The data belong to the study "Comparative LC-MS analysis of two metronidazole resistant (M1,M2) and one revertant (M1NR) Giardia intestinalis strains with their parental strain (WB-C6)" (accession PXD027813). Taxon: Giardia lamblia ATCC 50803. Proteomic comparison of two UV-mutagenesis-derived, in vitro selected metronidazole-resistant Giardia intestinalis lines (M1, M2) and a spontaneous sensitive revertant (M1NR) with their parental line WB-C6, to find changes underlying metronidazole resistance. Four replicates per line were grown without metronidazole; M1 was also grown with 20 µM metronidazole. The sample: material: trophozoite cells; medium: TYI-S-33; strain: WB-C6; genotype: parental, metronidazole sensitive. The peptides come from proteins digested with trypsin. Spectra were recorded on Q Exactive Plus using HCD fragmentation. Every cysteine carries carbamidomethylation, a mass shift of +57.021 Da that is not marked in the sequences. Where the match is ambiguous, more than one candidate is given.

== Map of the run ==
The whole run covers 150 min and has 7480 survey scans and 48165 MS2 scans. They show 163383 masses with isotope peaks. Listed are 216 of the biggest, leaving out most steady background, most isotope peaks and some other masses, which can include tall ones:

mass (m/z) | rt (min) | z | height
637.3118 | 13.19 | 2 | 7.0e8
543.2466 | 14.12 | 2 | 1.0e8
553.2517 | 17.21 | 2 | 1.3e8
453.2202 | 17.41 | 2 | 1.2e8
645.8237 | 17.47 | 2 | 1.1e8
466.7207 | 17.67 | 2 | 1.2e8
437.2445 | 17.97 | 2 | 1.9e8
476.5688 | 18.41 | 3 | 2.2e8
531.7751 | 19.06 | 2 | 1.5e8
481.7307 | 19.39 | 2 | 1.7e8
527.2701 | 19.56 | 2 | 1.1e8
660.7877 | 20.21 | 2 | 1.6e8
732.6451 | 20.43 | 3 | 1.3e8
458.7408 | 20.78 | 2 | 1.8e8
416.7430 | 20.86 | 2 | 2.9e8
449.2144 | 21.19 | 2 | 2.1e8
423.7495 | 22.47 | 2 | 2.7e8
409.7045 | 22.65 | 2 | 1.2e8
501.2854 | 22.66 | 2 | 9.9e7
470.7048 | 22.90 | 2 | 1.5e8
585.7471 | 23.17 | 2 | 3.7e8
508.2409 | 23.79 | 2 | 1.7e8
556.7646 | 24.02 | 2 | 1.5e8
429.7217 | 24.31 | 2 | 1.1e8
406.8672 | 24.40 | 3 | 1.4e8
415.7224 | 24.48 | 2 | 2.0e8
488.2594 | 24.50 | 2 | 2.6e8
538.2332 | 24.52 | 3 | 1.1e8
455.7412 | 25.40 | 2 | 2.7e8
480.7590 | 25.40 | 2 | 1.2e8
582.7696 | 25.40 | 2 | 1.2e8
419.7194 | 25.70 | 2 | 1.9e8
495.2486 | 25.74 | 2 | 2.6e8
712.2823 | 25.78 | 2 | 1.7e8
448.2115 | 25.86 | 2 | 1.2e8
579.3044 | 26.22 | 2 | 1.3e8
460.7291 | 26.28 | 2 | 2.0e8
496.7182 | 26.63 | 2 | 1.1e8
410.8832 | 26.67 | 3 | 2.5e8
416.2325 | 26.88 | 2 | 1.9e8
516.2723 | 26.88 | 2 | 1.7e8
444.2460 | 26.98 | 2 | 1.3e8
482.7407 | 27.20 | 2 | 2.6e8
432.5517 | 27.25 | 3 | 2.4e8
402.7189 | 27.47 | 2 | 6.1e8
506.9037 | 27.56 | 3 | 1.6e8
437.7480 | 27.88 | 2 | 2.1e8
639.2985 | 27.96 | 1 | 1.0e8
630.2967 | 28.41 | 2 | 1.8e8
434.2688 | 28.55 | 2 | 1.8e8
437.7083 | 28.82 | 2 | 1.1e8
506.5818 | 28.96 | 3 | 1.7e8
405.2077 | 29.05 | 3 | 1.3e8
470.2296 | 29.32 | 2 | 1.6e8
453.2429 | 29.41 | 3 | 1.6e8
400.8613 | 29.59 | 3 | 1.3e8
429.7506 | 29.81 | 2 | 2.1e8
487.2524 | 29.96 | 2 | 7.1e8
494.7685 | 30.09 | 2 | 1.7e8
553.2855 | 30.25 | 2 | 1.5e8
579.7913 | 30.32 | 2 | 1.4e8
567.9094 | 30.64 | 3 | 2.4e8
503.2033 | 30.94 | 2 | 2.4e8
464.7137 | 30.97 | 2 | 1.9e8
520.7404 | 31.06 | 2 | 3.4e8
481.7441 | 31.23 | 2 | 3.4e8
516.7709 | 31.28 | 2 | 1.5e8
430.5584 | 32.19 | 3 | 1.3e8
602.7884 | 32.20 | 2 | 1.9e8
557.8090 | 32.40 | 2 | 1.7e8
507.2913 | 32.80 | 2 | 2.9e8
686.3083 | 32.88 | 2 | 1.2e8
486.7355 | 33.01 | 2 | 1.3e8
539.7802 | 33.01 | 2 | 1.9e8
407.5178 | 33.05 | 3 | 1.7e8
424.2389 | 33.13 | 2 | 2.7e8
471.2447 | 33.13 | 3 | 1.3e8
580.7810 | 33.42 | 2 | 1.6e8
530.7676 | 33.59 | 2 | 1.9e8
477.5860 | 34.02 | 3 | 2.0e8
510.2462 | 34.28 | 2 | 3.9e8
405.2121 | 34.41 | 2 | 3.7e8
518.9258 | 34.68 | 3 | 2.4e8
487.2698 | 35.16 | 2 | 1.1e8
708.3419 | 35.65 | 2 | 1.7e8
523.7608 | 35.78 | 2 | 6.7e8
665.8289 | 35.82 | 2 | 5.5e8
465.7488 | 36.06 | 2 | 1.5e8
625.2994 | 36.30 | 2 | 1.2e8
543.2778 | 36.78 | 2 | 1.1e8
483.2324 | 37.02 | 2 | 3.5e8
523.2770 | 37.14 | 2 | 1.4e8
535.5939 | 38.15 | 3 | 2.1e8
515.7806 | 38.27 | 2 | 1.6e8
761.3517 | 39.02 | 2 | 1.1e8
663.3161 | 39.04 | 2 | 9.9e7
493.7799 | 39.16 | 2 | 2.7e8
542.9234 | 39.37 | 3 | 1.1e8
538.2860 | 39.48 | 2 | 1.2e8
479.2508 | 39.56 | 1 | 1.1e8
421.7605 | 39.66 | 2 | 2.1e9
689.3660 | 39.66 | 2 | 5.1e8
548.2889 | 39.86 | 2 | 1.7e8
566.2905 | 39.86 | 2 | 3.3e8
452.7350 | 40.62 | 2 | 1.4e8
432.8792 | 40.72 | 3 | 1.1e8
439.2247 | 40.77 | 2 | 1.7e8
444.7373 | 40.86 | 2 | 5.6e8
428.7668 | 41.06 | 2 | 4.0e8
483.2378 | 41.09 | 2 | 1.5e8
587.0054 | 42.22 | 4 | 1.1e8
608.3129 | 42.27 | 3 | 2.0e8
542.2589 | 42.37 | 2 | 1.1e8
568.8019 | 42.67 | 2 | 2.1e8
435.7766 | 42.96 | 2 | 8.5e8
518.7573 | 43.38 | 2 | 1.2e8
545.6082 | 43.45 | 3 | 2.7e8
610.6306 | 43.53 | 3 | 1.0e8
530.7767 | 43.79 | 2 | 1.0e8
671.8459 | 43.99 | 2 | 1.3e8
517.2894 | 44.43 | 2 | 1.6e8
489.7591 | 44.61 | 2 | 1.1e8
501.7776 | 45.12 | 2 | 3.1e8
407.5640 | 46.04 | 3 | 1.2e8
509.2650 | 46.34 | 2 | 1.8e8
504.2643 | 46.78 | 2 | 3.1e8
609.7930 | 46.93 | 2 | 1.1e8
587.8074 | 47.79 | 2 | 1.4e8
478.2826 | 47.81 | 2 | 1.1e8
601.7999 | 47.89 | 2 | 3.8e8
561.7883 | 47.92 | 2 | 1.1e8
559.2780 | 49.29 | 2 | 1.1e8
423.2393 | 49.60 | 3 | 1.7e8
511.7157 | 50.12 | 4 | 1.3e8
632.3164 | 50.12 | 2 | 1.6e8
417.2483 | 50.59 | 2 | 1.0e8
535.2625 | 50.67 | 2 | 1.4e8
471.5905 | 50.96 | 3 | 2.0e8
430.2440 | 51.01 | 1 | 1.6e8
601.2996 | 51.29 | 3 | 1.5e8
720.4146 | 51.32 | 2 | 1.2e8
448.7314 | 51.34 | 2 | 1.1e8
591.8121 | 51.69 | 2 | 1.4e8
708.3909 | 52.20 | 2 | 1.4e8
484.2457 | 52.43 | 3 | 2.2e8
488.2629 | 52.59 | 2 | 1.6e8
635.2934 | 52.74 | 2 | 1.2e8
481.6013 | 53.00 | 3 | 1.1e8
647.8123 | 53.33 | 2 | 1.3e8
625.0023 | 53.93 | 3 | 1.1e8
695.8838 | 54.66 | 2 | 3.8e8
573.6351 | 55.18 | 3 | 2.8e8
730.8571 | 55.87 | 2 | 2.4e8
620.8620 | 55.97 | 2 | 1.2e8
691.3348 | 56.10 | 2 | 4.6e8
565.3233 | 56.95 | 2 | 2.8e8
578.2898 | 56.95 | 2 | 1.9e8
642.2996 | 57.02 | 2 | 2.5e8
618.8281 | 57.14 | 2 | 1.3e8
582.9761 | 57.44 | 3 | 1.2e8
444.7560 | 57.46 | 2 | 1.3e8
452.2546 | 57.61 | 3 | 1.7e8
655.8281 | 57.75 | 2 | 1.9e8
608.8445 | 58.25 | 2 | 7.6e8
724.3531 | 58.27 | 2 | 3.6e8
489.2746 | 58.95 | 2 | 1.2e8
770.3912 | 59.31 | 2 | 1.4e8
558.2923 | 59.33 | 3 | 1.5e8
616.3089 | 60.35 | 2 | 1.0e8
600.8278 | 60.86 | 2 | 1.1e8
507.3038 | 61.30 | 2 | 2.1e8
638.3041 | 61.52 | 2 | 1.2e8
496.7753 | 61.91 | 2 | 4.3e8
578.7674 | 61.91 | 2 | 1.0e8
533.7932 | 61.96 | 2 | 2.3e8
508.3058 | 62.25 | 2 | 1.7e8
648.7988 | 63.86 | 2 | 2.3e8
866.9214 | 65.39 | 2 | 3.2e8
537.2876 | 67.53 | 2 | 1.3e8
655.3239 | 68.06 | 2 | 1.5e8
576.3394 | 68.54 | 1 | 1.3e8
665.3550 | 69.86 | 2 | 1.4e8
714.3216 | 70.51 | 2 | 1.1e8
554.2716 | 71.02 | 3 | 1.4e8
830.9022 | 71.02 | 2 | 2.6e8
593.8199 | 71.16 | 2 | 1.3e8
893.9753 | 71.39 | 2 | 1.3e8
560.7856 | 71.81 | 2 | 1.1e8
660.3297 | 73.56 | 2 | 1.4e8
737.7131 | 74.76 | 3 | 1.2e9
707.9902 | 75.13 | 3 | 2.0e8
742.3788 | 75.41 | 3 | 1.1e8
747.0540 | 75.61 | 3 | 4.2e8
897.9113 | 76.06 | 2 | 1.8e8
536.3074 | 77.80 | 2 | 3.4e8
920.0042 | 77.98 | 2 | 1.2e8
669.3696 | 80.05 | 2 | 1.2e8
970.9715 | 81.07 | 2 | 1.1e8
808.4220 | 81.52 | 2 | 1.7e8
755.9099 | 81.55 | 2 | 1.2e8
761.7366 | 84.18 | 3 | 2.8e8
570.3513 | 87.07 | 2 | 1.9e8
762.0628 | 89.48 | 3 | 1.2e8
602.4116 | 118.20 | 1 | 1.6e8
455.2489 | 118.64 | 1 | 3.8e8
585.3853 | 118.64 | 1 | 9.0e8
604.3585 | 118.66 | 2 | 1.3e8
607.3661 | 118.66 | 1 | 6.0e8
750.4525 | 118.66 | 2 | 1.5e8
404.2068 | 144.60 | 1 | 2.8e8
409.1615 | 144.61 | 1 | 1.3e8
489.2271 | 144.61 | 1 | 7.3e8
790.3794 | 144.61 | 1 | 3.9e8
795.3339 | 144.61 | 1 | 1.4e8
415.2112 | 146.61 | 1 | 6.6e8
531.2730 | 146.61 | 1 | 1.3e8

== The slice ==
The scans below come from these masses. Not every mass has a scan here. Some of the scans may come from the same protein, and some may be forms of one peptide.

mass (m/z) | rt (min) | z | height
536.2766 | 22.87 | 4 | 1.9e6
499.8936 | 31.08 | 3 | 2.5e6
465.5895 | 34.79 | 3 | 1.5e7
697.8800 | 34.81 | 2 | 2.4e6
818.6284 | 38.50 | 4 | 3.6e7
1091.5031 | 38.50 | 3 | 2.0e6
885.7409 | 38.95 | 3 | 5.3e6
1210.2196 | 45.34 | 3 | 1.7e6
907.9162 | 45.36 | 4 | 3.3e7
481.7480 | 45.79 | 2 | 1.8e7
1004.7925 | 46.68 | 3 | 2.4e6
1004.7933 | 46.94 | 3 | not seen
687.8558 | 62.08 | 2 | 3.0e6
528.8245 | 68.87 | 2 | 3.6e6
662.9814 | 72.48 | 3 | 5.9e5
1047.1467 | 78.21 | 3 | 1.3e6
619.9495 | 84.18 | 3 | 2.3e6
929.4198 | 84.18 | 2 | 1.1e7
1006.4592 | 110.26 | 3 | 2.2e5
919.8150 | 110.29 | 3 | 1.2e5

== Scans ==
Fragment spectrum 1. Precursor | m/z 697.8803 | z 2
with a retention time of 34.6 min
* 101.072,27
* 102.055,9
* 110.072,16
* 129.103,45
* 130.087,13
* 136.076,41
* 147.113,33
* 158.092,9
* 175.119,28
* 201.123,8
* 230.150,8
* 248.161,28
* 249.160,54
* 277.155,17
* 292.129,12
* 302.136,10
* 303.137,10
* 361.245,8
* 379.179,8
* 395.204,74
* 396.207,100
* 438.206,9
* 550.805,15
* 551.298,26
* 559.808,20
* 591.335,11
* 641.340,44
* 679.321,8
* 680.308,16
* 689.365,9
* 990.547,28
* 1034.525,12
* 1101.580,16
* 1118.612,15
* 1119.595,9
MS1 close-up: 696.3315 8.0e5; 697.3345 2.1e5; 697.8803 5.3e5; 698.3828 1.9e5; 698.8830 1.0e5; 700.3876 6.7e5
Fragment ions:
- y1 +K, 147.113
- y2 +T, 248.161
- y3 +I, 361.245
- y5 +TE, 591.335
- y9, 990.547
- y10 +Q, 1118.612
- y10++, 559.808
- y11++ +Y, 641.340
- b2 +IY, 277.155
- b9, 1034.525
- y1-H2O, 129.103
- y1-NH3, 130.087
- y2-H2O, 230.150
- y10-NH3, 1101.580
- y10-H2O++, 550.805
- y10-NH3++, 551.298
- a2, 249.160
- p-NH3++, 689.365
- int. VT, 201.123
- int. YQ, 292.129
- imm Q, 101.072
- imm E, 102.055
- imm Y, 136.076
Assignment: IYQGDKVTEITK (confidence 0.99)

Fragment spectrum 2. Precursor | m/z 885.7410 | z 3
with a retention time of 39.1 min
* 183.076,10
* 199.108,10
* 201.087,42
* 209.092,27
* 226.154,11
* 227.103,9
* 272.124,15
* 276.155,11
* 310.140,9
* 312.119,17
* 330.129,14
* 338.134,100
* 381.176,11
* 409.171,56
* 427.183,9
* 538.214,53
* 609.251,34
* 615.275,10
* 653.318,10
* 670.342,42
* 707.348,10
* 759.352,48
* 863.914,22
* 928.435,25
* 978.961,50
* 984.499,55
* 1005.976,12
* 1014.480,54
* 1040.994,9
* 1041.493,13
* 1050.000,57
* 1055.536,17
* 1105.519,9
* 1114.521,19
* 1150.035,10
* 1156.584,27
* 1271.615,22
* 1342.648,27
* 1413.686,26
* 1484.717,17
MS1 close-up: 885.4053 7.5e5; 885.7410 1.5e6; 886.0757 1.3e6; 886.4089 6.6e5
Fragment ions:
- y2 +EK, 276.155
- y6, 759.352
- y8 +PK, 984.499
- y9 +A, 1055.536
- y10 +T, 1156.584
- y11 +D, 1271.615
- y12 +A, 1342.648
- y13 +A, 1413.686
- y13++, 707.348
- y14 +A, 1484.717
- y16++ +NQ, 863.914
- y17++ +E, 928.435
- y18++ +T, 978.961
- y19++ +A, 1014.480
- y20++ +A, 1050.000
- y21++ +E, 1114.521
- y22++ +A, 1150.035
- b2 +EP, 227.103
- b4 +EA, 427.183
- y20-H2O++, 1040.994
- y20-NH3++, 1041.493
- y21-H2O++, 1105.519
- b2-H2O, 209.092
- b3-H2O, 338.134
- b4-H2O, 409.171
- b5-H2O, 538.214
- b6-H2O, 609.251
- a2, 199.108
- int. EA-H2O, 183.076
- int. EA, 201.087
- int. PK, 226.154
- int. AEA, 272.124
- int. EAE-H2O, 312.119
- int. EAE, 330.129
Assignment: EPEAEAATENQAAADTAPKPEQEEK with an M+1 precursor (confidence 0.99)

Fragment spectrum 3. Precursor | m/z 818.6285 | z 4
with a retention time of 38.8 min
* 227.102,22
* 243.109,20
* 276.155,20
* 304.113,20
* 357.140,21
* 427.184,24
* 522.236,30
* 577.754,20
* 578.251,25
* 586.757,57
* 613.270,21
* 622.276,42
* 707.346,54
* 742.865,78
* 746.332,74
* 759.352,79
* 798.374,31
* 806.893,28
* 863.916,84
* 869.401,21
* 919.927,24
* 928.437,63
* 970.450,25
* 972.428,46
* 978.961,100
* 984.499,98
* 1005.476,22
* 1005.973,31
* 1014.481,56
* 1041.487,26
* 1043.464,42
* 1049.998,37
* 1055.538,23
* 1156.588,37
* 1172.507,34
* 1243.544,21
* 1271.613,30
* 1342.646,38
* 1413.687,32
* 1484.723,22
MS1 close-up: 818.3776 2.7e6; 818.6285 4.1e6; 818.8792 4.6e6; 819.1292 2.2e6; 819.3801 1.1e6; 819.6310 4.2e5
Fragment ions:
- y2 +EK, 276.155
- y6, 759.352
- y8 +PK, 984.499
- y9 +A, 1055.538
- y10 +T, 1156.588
- y11 +D, 1271.613
- y12 +A, 1342.646
- y13 +A, 1413.687
- y13++, 707.346
- y14 +A, 1484.723
- y14++, 742.865
- y15++ +Q, 806.893
- y16++ +N, 863.916
- y17++ +E, 928.437
- y18++ +T, 978.961
- y19++ +A, 1014.481
- y20++ +A, 1049.998
- b3 +SDT, 304.113
- b7, 746.332
- b9 +PE, 972.428
- b10 +A, 1043.464
- b10++, 522.236
- b11 +E, 1172.507
- b11++, 586.757
- b12 +A, 1243.544
- b12++, 622.276
- y15-NH3++, 798.374
- y17-NH3++, 919.927
- y18-NH3++, 970.450
- y19-H2O++, 1005.476
- y19-NH3++, 1005.973
- y20-NH3++, 1041.487
- b4-H2O, 357.140
- b11-H2O++, 577.754
- b12-H2O++, 613.270
- int. EP, 227.102
- int. NQ, 243.109
- int. EPEA, 427.184
- b11-H2O++ 13C, 578.251
Assignment: SDTANKEPEAEAATENQAAADTAPKPEQEEK with an M+1 precursor (confidence 0.99)

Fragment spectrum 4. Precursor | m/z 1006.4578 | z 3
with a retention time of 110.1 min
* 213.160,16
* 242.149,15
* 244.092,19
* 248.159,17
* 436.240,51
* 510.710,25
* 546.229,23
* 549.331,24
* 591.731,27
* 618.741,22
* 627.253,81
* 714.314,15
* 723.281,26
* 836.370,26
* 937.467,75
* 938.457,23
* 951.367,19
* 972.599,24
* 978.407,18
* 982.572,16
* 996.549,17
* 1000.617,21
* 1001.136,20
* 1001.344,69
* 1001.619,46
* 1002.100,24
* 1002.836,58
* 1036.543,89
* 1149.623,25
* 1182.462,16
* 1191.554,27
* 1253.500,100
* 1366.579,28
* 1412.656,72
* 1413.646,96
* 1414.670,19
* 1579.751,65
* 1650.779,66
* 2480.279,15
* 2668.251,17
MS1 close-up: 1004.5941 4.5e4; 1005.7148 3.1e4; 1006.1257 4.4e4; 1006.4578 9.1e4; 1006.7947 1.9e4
Fragment ions: none made
Assignment: unknown

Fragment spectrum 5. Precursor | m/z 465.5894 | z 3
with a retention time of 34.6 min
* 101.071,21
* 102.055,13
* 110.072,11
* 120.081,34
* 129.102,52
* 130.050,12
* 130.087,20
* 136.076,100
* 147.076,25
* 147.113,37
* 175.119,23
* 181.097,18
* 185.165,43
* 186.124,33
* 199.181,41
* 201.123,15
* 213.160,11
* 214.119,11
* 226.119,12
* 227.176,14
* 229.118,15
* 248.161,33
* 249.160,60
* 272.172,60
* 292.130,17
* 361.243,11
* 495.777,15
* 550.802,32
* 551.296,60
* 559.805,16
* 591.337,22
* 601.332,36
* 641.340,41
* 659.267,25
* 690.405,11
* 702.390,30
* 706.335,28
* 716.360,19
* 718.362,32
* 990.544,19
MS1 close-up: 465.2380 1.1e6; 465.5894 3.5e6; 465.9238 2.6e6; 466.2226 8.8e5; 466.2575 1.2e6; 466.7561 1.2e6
The same neutral mass as scan 1, at another charge and at about the same time. Shared peaks include scan 1's y1, y2, y3, y5, y9, y10++ and y11++.
Fragment ions:
- y1 +K, 147.113
- y2 +T, 248.161
- y3 +I, 361.243
- y5 +TE, 591.337
- y6 +V, 690.405
- y9 +GDK, 990.544
- y9++, 495.777
- y10++ +Q, 559.805
- y11++ +Y, 641.340
- y1-H2O, 129.102
- y1-NH3, 130.087
- y10-H2O++, 550.802
- y10-NH3++, 551.296
- a2, 249.160
- int. VT, 201.123
- int. YQ, 292.130
- imm Q, 101.071
- imm E, 102.055
- imm Y, 136.076
Assignment: IYQGDKVTEITK (confidence 0.99)

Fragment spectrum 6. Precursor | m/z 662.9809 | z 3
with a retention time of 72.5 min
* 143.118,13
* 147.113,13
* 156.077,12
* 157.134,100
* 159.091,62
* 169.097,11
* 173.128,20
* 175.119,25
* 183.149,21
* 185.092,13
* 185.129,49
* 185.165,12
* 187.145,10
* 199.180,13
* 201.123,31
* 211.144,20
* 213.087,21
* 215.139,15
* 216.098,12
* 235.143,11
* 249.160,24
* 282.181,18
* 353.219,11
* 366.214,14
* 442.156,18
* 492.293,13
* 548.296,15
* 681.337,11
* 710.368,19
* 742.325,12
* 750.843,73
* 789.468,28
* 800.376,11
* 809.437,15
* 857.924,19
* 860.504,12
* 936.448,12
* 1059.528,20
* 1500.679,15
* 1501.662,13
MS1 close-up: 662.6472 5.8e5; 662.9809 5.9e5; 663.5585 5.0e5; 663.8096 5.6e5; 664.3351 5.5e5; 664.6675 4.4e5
Fragment ions:
- y1 +K, 147.113
- y5, 710.368
- y6 +V, 809.437
- y8 +SY, 1059.528
- y12, 1500.679
- y12++, 750.843
- y13++ +V, 800.376
- b2 +AI, 185.129
- y12-NH3++, 742.325
- a2, 157.134
- int. PDND, 442.156
Assignment: AISDVPDNDSYVEMFRK with an M+1 precursor (confidence 0.90)

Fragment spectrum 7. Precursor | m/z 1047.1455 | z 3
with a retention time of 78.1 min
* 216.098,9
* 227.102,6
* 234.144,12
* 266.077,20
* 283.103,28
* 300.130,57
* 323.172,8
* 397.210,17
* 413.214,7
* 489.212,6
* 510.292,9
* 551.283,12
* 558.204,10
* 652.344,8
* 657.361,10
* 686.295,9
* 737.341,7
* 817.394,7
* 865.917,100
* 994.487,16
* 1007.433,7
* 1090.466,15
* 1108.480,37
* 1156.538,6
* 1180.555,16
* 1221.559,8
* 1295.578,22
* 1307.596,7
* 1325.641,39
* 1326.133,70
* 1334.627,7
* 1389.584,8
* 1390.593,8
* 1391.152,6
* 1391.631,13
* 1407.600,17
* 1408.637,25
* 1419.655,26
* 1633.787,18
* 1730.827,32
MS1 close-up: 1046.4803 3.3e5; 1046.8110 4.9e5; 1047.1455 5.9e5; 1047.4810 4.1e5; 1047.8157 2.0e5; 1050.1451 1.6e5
Fragment ions: none made
Assignment: no confident match

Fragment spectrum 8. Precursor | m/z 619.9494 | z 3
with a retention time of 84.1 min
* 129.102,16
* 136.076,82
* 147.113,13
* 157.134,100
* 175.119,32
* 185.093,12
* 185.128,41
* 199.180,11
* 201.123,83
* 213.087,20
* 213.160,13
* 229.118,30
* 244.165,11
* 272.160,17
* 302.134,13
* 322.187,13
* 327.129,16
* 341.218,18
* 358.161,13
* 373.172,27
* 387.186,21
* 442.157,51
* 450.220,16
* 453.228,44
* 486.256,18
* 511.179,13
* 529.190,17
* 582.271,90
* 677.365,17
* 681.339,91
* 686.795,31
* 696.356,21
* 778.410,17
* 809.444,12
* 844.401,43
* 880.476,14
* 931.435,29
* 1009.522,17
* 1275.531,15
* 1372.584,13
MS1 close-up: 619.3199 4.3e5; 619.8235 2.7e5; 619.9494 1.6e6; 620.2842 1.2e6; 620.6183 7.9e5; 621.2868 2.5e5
Fragment ions:
- y1 +R, 175.119
- y2 +F, 322.187
- y3 +M, 453.228
- y4 +E, 582.271
- y5 +V, 681.339
- y6 +Y, 844.401
- y7 +S, 931.435
- y10 +DND, 1275.531
- y11 +P, 1372.584
- y11++, 686.795
- b2 +AI, 185.128
- b3 +S, 272.160
- b4 +D, 387.186
- b5 +V, 486.256
- a2, 157.134
- a3, 244.165
- int. PD-CO, 185.093
- int. IS, 201.123
- int. PD, 213.087
- int. VE, 229.118
- int. SDV, 302.134
- int. PDN, 327.129
- int. PDND, 442.157
- int. PDNDS, 529.190
- imm Y, 136.076
Assignment: AISDVPDNDSYVEMFR (confidence 0.99)

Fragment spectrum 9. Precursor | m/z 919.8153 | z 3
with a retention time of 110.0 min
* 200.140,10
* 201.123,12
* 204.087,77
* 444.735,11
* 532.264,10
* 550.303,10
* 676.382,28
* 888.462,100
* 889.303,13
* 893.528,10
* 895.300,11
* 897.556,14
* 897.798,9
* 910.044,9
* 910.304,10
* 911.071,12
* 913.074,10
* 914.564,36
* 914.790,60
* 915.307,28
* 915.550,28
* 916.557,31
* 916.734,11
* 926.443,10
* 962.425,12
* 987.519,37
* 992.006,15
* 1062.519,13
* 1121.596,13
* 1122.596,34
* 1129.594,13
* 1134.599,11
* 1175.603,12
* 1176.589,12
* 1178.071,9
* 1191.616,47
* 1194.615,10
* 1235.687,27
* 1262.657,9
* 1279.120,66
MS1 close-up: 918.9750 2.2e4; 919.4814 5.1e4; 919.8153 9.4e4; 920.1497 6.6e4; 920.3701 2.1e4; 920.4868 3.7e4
Fragment ions:
- y8, 888.462
- y8++, 444.735
- y10 +FV, 1134.599
- y11 +G, 1191.616
- y12 +A, 1262.657
- b5, 550.303
- b10-H2O, 1062.519
- b11-H2O, 1175.603
- b11-NH3, 1176.589
Assignment: EHVAISDQISILTSAGFVPLSMDAVR with an M+1 precursor (confidence 0.60)

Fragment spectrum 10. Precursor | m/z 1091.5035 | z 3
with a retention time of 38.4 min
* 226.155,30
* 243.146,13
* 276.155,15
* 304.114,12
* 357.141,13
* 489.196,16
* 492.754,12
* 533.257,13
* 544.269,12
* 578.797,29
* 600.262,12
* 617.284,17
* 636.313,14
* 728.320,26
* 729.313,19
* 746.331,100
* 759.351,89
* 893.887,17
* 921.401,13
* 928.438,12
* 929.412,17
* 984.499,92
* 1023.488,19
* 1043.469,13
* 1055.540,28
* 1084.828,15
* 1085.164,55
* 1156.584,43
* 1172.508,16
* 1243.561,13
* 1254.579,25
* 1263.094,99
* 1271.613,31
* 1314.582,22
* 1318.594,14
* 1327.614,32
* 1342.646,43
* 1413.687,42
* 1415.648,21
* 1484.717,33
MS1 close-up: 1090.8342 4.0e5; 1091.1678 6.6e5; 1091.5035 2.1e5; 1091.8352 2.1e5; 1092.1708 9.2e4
Fragment ions:
- y2 +EK, 276.155
- y4 +QE, 533.257
- y6 +PE, 759.351
- y8 +PK, 984.499
- y8++, 492.754
- y9 +A, 1055.540
- y10 +T, 1156.584
- y10++, 578.797
- y11 +D, 1271.613
- y11++, 636.313
- y12 +A, 1342.646
- y13 +A, 1413.687
- y14 +A, 1484.717
- y17++ +ENQ, 928.438
- y24++, 1263.094
- y25++ +E, 1327.614
- y29+++, 1023.488
- b3 +SDT, 304.114
- b5 +AN, 489.196
- b6 +K, 617.284
- b7 +E, 746.331
- b10 +PEA, 1043.469
- b11 +E, 1172.508
- b12 +A, 1243.561
- b13 +A, 1314.582
- b17++, 893.887
- b18++ +A, 929.412
- y11-NH3, 1254.579
- y25-H2O++, 1318.594
- b4-H2O, 357.141
- b6-NH3, 600.262
- b7-H2O, 728.320
- b7-NH3, 729.313
- p-H2O+++, 1084.828
- p-NH3+++, 1085.164
- int. PK, 226.155
- int. NK, 243.146
Assignment: SDTANKEPEAEAATENQAAADTAPKPEQEEK with an M+2 precursor (confidence 0.99)

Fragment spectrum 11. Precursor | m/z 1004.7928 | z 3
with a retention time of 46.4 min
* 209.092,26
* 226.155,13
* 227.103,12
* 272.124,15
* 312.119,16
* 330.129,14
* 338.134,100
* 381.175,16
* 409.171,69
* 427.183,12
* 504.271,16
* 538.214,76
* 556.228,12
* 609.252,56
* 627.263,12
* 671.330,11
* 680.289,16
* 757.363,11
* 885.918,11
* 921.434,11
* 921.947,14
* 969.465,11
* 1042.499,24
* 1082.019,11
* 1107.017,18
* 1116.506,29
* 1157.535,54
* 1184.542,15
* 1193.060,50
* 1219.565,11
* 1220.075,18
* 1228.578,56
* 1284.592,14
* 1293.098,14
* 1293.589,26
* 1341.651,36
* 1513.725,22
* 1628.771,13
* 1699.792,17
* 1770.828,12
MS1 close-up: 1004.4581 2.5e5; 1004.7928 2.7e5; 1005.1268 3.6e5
Fragment ions:
- y4, 504.271
- y9, 1116.506
- y11 +PK, 1341.651
- y11++, 671.330
- y13 +TA, 1513.725
- y13++, 757.363
- y14 +D, 1628.771
- y15 +A, 1699.792
- y16 +A, 1770.828
- y16++, 885.918
- y17++ +A, 921.434
- y19++ +NQ, 1042.499
- y20++ +E, 1107.017
- y21++ +T, 1157.535
- y22++ +A, 1193.060
- y23++ +A, 1228.578
- y24++ +E, 1293.098
- b2 +EP, 227.103
- b4 +EA, 427.183
- b5 +E, 556.228
- b6 +A, 627.263
- y22-NH3++, 1184.542
- y23-H2O++, 1219.565
- y23-NH3++, 1220.075
- y24-NH3++, 1284.592
- b2-H2O, 209.092
- b3-H2O, 338.134
- b4-H2O, 409.171
- b5-H2O, 538.214
- b6-H2O, 609.252
- b7-H2O, 680.289
- int. PK, 226.155
- int. AEA, 272.124
- int. EAE-H2O, 312.119
- int. EAE, 330.129
- y24++ 13C, 1293.589
Assignment: EPEAEAATENQAAADTAPKPEQEEKVEE with an M+1 precursor (confidence 0.99)

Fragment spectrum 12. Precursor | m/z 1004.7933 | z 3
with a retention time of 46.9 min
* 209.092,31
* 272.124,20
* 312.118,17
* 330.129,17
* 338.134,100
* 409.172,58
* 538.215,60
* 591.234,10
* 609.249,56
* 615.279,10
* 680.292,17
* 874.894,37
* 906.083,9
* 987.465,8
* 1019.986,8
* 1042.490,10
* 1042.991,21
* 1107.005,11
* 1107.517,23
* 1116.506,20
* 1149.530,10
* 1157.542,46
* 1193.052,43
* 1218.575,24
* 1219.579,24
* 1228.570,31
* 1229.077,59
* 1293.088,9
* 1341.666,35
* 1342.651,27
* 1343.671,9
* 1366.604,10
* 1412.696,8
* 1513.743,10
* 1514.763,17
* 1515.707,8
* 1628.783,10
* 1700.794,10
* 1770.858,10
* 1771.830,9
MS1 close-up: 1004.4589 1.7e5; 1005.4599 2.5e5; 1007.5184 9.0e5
Fragment ions:
- y9, 1116.506
- y11 +PK, 1341.666
- y12 +A, 1412.696
- y13 +T, 1513.743
- y14 +D, 1628.783
- y16 +AA, 1770.858
- y19++ +NQA, 1042.490
- y20++ +E, 1107.005
- y21++ +T, 1157.542
- y22++ +A, 1193.052
- y23++ +A, 1228.570
- y24++ +E, 1293.088
- y23-H2O++, 1219.579
- b2-H2O, 209.092
- b3-H2O, 338.134
- b4-H2O, 409.172
- b5-H2O, 538.215
- b6-H2O, 609.249
- b7-H2O, 680.292
- int. AEA, 272.124
- int. EAE-H2O, 312.118
- int. EAE, 330.129
- y19++ 13C, 1042.991
- y23++ 13C, 1229.077
Assignment: EPEAEAATENQAAADTAPKPEQEEKVEE with an M+1 precursor (confidence 0.90)

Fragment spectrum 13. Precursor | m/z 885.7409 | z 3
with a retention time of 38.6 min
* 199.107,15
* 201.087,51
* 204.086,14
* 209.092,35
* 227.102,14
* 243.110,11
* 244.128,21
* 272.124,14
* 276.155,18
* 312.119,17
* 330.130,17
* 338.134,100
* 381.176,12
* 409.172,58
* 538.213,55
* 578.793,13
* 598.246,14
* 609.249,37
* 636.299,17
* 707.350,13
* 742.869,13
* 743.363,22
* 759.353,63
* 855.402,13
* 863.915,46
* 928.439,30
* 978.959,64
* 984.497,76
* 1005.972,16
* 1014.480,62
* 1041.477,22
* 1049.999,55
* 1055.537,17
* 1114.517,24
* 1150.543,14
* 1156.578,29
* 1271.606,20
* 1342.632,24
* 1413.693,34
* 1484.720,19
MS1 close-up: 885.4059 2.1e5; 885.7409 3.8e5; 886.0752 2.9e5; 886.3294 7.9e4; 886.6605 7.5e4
Fragment ions:
- y2 +EK, 276.155
- y6, 759.353
- y8 +PK, 984.497
- y9 +A, 1055.537
- y10 +T, 1156.578
- y10++, 578.793
- y11 +D, 1271.606
- y11++, 636.299
- y12 +A, 1342.632
- y13 +A, 1413.693
- y13++, 707.350
- y14 +A, 1484.720
- y14++, 742.869
- y16++ +NQ, 863.915
- y17++ +E, 928.439
- y18++ +T, 978.959
- y19++ +A, 1014.480
- y20++ +A, 1049.999
- y21++ +E, 1114.517
- b2 +EP, 227.102
- y16-NH3++, 855.402
- y19-NH3++, 1005.972
- y20-NH3++, 1041.477
- b2-H2O, 209.092
- b3-H2O, 338.134
- b4-H2O, 409.172
- b5-H2O, 538.213
- b6-H2O, 609.249
- a2, 199.107
- int. EA, 201.087
- int. NQ, 243.110
- int. AAT, 244.128
- int. AEA, 272.124
- int. EAE-H2O, 312.119
- int. EAE, 330.130
Assignment: EPEAEAATENQAAADTAPKPEQEEK with an M+1 precursor (confidence 0.99)

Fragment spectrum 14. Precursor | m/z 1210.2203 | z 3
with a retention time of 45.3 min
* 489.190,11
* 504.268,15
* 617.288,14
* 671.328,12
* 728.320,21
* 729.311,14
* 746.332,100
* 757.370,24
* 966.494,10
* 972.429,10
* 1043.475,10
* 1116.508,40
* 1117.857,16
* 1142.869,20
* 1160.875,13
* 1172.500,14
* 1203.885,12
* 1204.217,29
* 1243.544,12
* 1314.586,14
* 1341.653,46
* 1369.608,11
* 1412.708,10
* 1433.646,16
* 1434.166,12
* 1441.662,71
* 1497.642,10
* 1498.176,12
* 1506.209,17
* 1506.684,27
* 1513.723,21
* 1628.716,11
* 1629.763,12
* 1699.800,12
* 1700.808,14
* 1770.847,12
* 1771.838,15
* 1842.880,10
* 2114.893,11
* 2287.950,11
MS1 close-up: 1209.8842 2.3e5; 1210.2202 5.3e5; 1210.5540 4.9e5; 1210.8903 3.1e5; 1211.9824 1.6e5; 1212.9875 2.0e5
Fragment ions:
- y4, 504.268
- y9, 1116.508
- y11 +PK, 1341.653
- y11++, 671.328
- y12 +A, 1412.708
- y13 +T, 1513.723
- y13++, 757.370
- y15 +AD, 1699.800
- y16 +A, 1770.847
- y27++, 1441.662
- y28++ +E, 1506.209
- b5, 489.190
- b6 +K, 617.288
- b7 +E, 746.332
- b9 +PE, 972.429
- b10 +A, 1043.475
- b11 +E, 1172.500
- b12 +A, 1243.544
- b13 +A, 1314.586
- b21, 2114.893
- b27++, 1369.608
- b28++ +Q, 1433.646
- b29++ +E, 1498.176
- y28-NH3++, 1497.642
- b7-H2O, 728.320
- b7-NH3, 729.311
- p-H2O+++, 1203.885
- p-NH3+++, 1204.217
- y15 13C, 1700.808
- y16 13C, 1771.838
Assignment: SDTANKEPEAEAATENQAAADTAPKPEQEEKVEE with an M+1 precursor (confidence 0.99)

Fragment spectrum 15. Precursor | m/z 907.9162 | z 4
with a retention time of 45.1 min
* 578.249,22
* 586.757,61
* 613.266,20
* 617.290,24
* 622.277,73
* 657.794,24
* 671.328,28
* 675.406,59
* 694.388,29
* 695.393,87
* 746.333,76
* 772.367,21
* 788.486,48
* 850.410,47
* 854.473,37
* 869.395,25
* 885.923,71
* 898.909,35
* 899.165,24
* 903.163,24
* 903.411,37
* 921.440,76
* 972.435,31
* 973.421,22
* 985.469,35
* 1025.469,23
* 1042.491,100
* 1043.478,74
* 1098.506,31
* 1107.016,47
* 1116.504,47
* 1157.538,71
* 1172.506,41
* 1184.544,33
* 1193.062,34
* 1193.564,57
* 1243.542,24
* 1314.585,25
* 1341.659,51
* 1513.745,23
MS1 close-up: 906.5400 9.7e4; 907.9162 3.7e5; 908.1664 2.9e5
Fragment ions:
- y9, 1116.504
- y11 +PK, 1341.659
- y11++, 671.328
- y13 +TA, 1513.745
- y15++ +AD, 850.410
- y16++ +A, 885.923
- y17++ +A, 921.440
- y18++ +Q, 985.469
- y19++ +N, 1042.491
- y20++ +E, 1107.016
- y21++ +T, 1157.538
- y22++ +A, 1193.062
- b6, 617.290
- b7 +E, 746.333
- b9 +PE, 972.435
- b10 +A, 1043.478
- b11 +E, 1172.506
- b11++, 586.757
- b12 +A, 1243.542
- b12++, 622.277
- b13 +A, 1314.585
- b13++, 657.794
- y9-H2O, 1098.506
- y22-NH3++, 1184.544
- b10-H2O, 1025.469
- b11-NH3++, 578.249
- b12-H2O++, 613.266
- p-H2O++++, 903.163
- p-NH3++++, 903.411
- y22++ 13C, 1193.564
Assignment: SDTANKEPEAEAATENQAAADTAPKPEQEEKVEE with an M+1 precursor (confidence 0.90)

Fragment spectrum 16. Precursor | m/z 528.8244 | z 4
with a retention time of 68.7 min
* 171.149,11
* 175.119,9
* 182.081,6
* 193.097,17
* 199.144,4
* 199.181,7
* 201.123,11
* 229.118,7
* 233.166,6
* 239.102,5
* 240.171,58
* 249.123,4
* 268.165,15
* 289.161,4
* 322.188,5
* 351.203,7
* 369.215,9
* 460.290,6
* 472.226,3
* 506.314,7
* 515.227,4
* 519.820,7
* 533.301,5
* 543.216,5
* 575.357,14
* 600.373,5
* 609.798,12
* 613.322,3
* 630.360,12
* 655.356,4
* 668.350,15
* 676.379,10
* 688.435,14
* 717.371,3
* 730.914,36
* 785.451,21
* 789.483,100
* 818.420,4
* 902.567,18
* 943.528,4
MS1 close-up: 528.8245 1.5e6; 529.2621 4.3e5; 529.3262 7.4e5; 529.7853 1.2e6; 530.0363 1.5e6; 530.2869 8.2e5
Fragment ions: none made
Assignment: unassigned

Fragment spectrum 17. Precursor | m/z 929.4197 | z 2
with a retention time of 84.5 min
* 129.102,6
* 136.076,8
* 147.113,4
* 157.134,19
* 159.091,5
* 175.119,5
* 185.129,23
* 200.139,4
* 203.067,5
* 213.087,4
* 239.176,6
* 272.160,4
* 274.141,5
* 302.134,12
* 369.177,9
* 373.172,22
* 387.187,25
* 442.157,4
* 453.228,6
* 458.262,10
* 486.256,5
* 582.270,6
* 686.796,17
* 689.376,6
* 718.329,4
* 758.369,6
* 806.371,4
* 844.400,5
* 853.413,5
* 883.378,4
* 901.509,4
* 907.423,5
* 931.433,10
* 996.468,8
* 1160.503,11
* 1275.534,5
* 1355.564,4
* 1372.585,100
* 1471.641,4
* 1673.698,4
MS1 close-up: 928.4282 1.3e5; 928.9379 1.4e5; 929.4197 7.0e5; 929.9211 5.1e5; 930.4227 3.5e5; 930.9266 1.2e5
Same neutral mass as scan 8, in a different charge state and at about the same time. The peaks in common include scan 8's y1, y3, y4, y6, y7, y10, y11 and y11++.
Fragment ions:
- y1 +R, 175.119
- y3 +MF, 453.228
- y4 +E, 582.270
- y6 +YV, 844.400
- y7 +S, 931.433
- y9 +ND, 1160.503
- y10 +D, 1275.534
- y11 +P, 1372.585
- y11++, 686.796
- y12 +V, 1471.641
- y14 +SD, 1673.698
- b2 +AI, 185.129
- b3 +S, 272.160
- b4 +D, 387.187
- b5 +V, 486.256
- y11-NH3, 1355.564
- b4-H2O, 369.177
- a2, 157.134
- a5, 458.262
- int. SD, 203.067
- int. PD, 213.087
- int. SDV, 302.134
- int. PDND, 442.157
- imm Y, 136.076
Assignment: AISDVPDNDSYVEMFR (confidence 0.99)

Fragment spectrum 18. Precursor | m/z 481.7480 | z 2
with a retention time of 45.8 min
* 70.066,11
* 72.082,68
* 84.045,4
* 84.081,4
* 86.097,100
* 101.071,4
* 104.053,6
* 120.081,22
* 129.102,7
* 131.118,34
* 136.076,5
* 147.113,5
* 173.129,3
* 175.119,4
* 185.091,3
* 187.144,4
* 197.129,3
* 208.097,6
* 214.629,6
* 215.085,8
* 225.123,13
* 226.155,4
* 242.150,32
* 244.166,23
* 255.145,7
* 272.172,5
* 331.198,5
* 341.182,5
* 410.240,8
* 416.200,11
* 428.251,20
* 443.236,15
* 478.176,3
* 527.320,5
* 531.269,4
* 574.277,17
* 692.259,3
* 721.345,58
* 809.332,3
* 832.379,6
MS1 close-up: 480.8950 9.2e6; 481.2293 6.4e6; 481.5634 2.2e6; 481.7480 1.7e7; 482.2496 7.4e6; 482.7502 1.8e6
Fragment ions:
- y1 +R, 175.119
- y2 +P, 272.172
- y4 +GN, 443.236
- y5 +M, 574.277
- y6 +F, 721.345
- b2 +LQ, 242.150
- y2-NH3, 255.145
- y7-NH3, 832.379
- b2-NH3, 225.123
- imm P, 70.066
- imm Q-NH3, 84.045
- imm L/I, 86.097
- imm Q, 101.071
- imm M, 104.053
- imm F, 120.081
Assignment: LQFMGNPR (confidence 0.99)

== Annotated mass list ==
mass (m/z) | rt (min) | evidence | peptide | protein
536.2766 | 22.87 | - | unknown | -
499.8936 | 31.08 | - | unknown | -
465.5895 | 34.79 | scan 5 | IYQGDKVTEITK | Uncharacterized protein (A8BGN4)
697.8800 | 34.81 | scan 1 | IYQGDKVTEITK | Uncharacterized protein (A8BGN4)
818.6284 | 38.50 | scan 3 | SDTANKEPEAEAATENQAAADTAPKPEQEEK with an M+1 precursor | Uncharacterized protein (A8BGN4)
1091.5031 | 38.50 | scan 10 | SDTANKEPEAEAATENQAAADTAPKPEQEEK with an M+2 precursor | Uncharacterized protein (A8BGN4)
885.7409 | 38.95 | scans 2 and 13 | EPEAEAATENQAAADTAPKPEQEEK with an M+1 precursor | Uncharacterized protein (A8BGN4)
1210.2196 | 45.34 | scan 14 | SDTANKEPEAEAATENQAAADTAPKPEQEEKVEE with an M+1 precursor | Uncharacterized protein (A8BGN4)
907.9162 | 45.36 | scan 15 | SDTANKEPEAEAATENQAAADTAPKPEQEEKVEE with an M+1 precursor | Uncharacterized protein (A8BGN4)
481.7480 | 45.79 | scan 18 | LQFMGNPR | Uncharacterized protein (A8BGN4)
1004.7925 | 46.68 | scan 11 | EPEAEAATENQAAADTAPKPEQEEKVEE with an M+1 precursor | Uncharacterized protein (A8BGN4)
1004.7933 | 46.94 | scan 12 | EPEAEAATENQAAADTAPKPEQEEKVEE with an M+1 precursor | Uncharacterized protein (A8BGN4)
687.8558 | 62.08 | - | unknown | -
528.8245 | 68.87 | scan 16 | unknown | -
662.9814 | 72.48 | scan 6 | AISDVPDNDSYVEMFRK with an M+1 precursor | Uncharacterized protein (A8BGN4)
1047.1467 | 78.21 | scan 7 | unknown | -
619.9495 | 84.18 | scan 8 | AISDVPDNDSYVEMFR | Uncharacterized protein (A8BGN4)
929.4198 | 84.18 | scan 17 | AISDVPDNDSYVEMFR | Uncharacterized protein (A8BGN4)
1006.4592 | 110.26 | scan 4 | unknown | -
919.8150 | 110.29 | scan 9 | EHVAISDQISILTSAGFVPLSMDAVR with an M+1 precursor (uncertain) | Uncharacterized protein (A8BGN4), if the peptide is right

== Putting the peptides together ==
- Scans 1, 2, 3, 5, 6, 8, 10, 11, 12, 13, 14, 15, 17 and 18: 8 peptides of Uncharacterized protein (GL50803_0023004, A8BGN4). These scans cover residues 64-83, 97-113 and 130-163 of its 163 residues. Scan 9 may belong here too.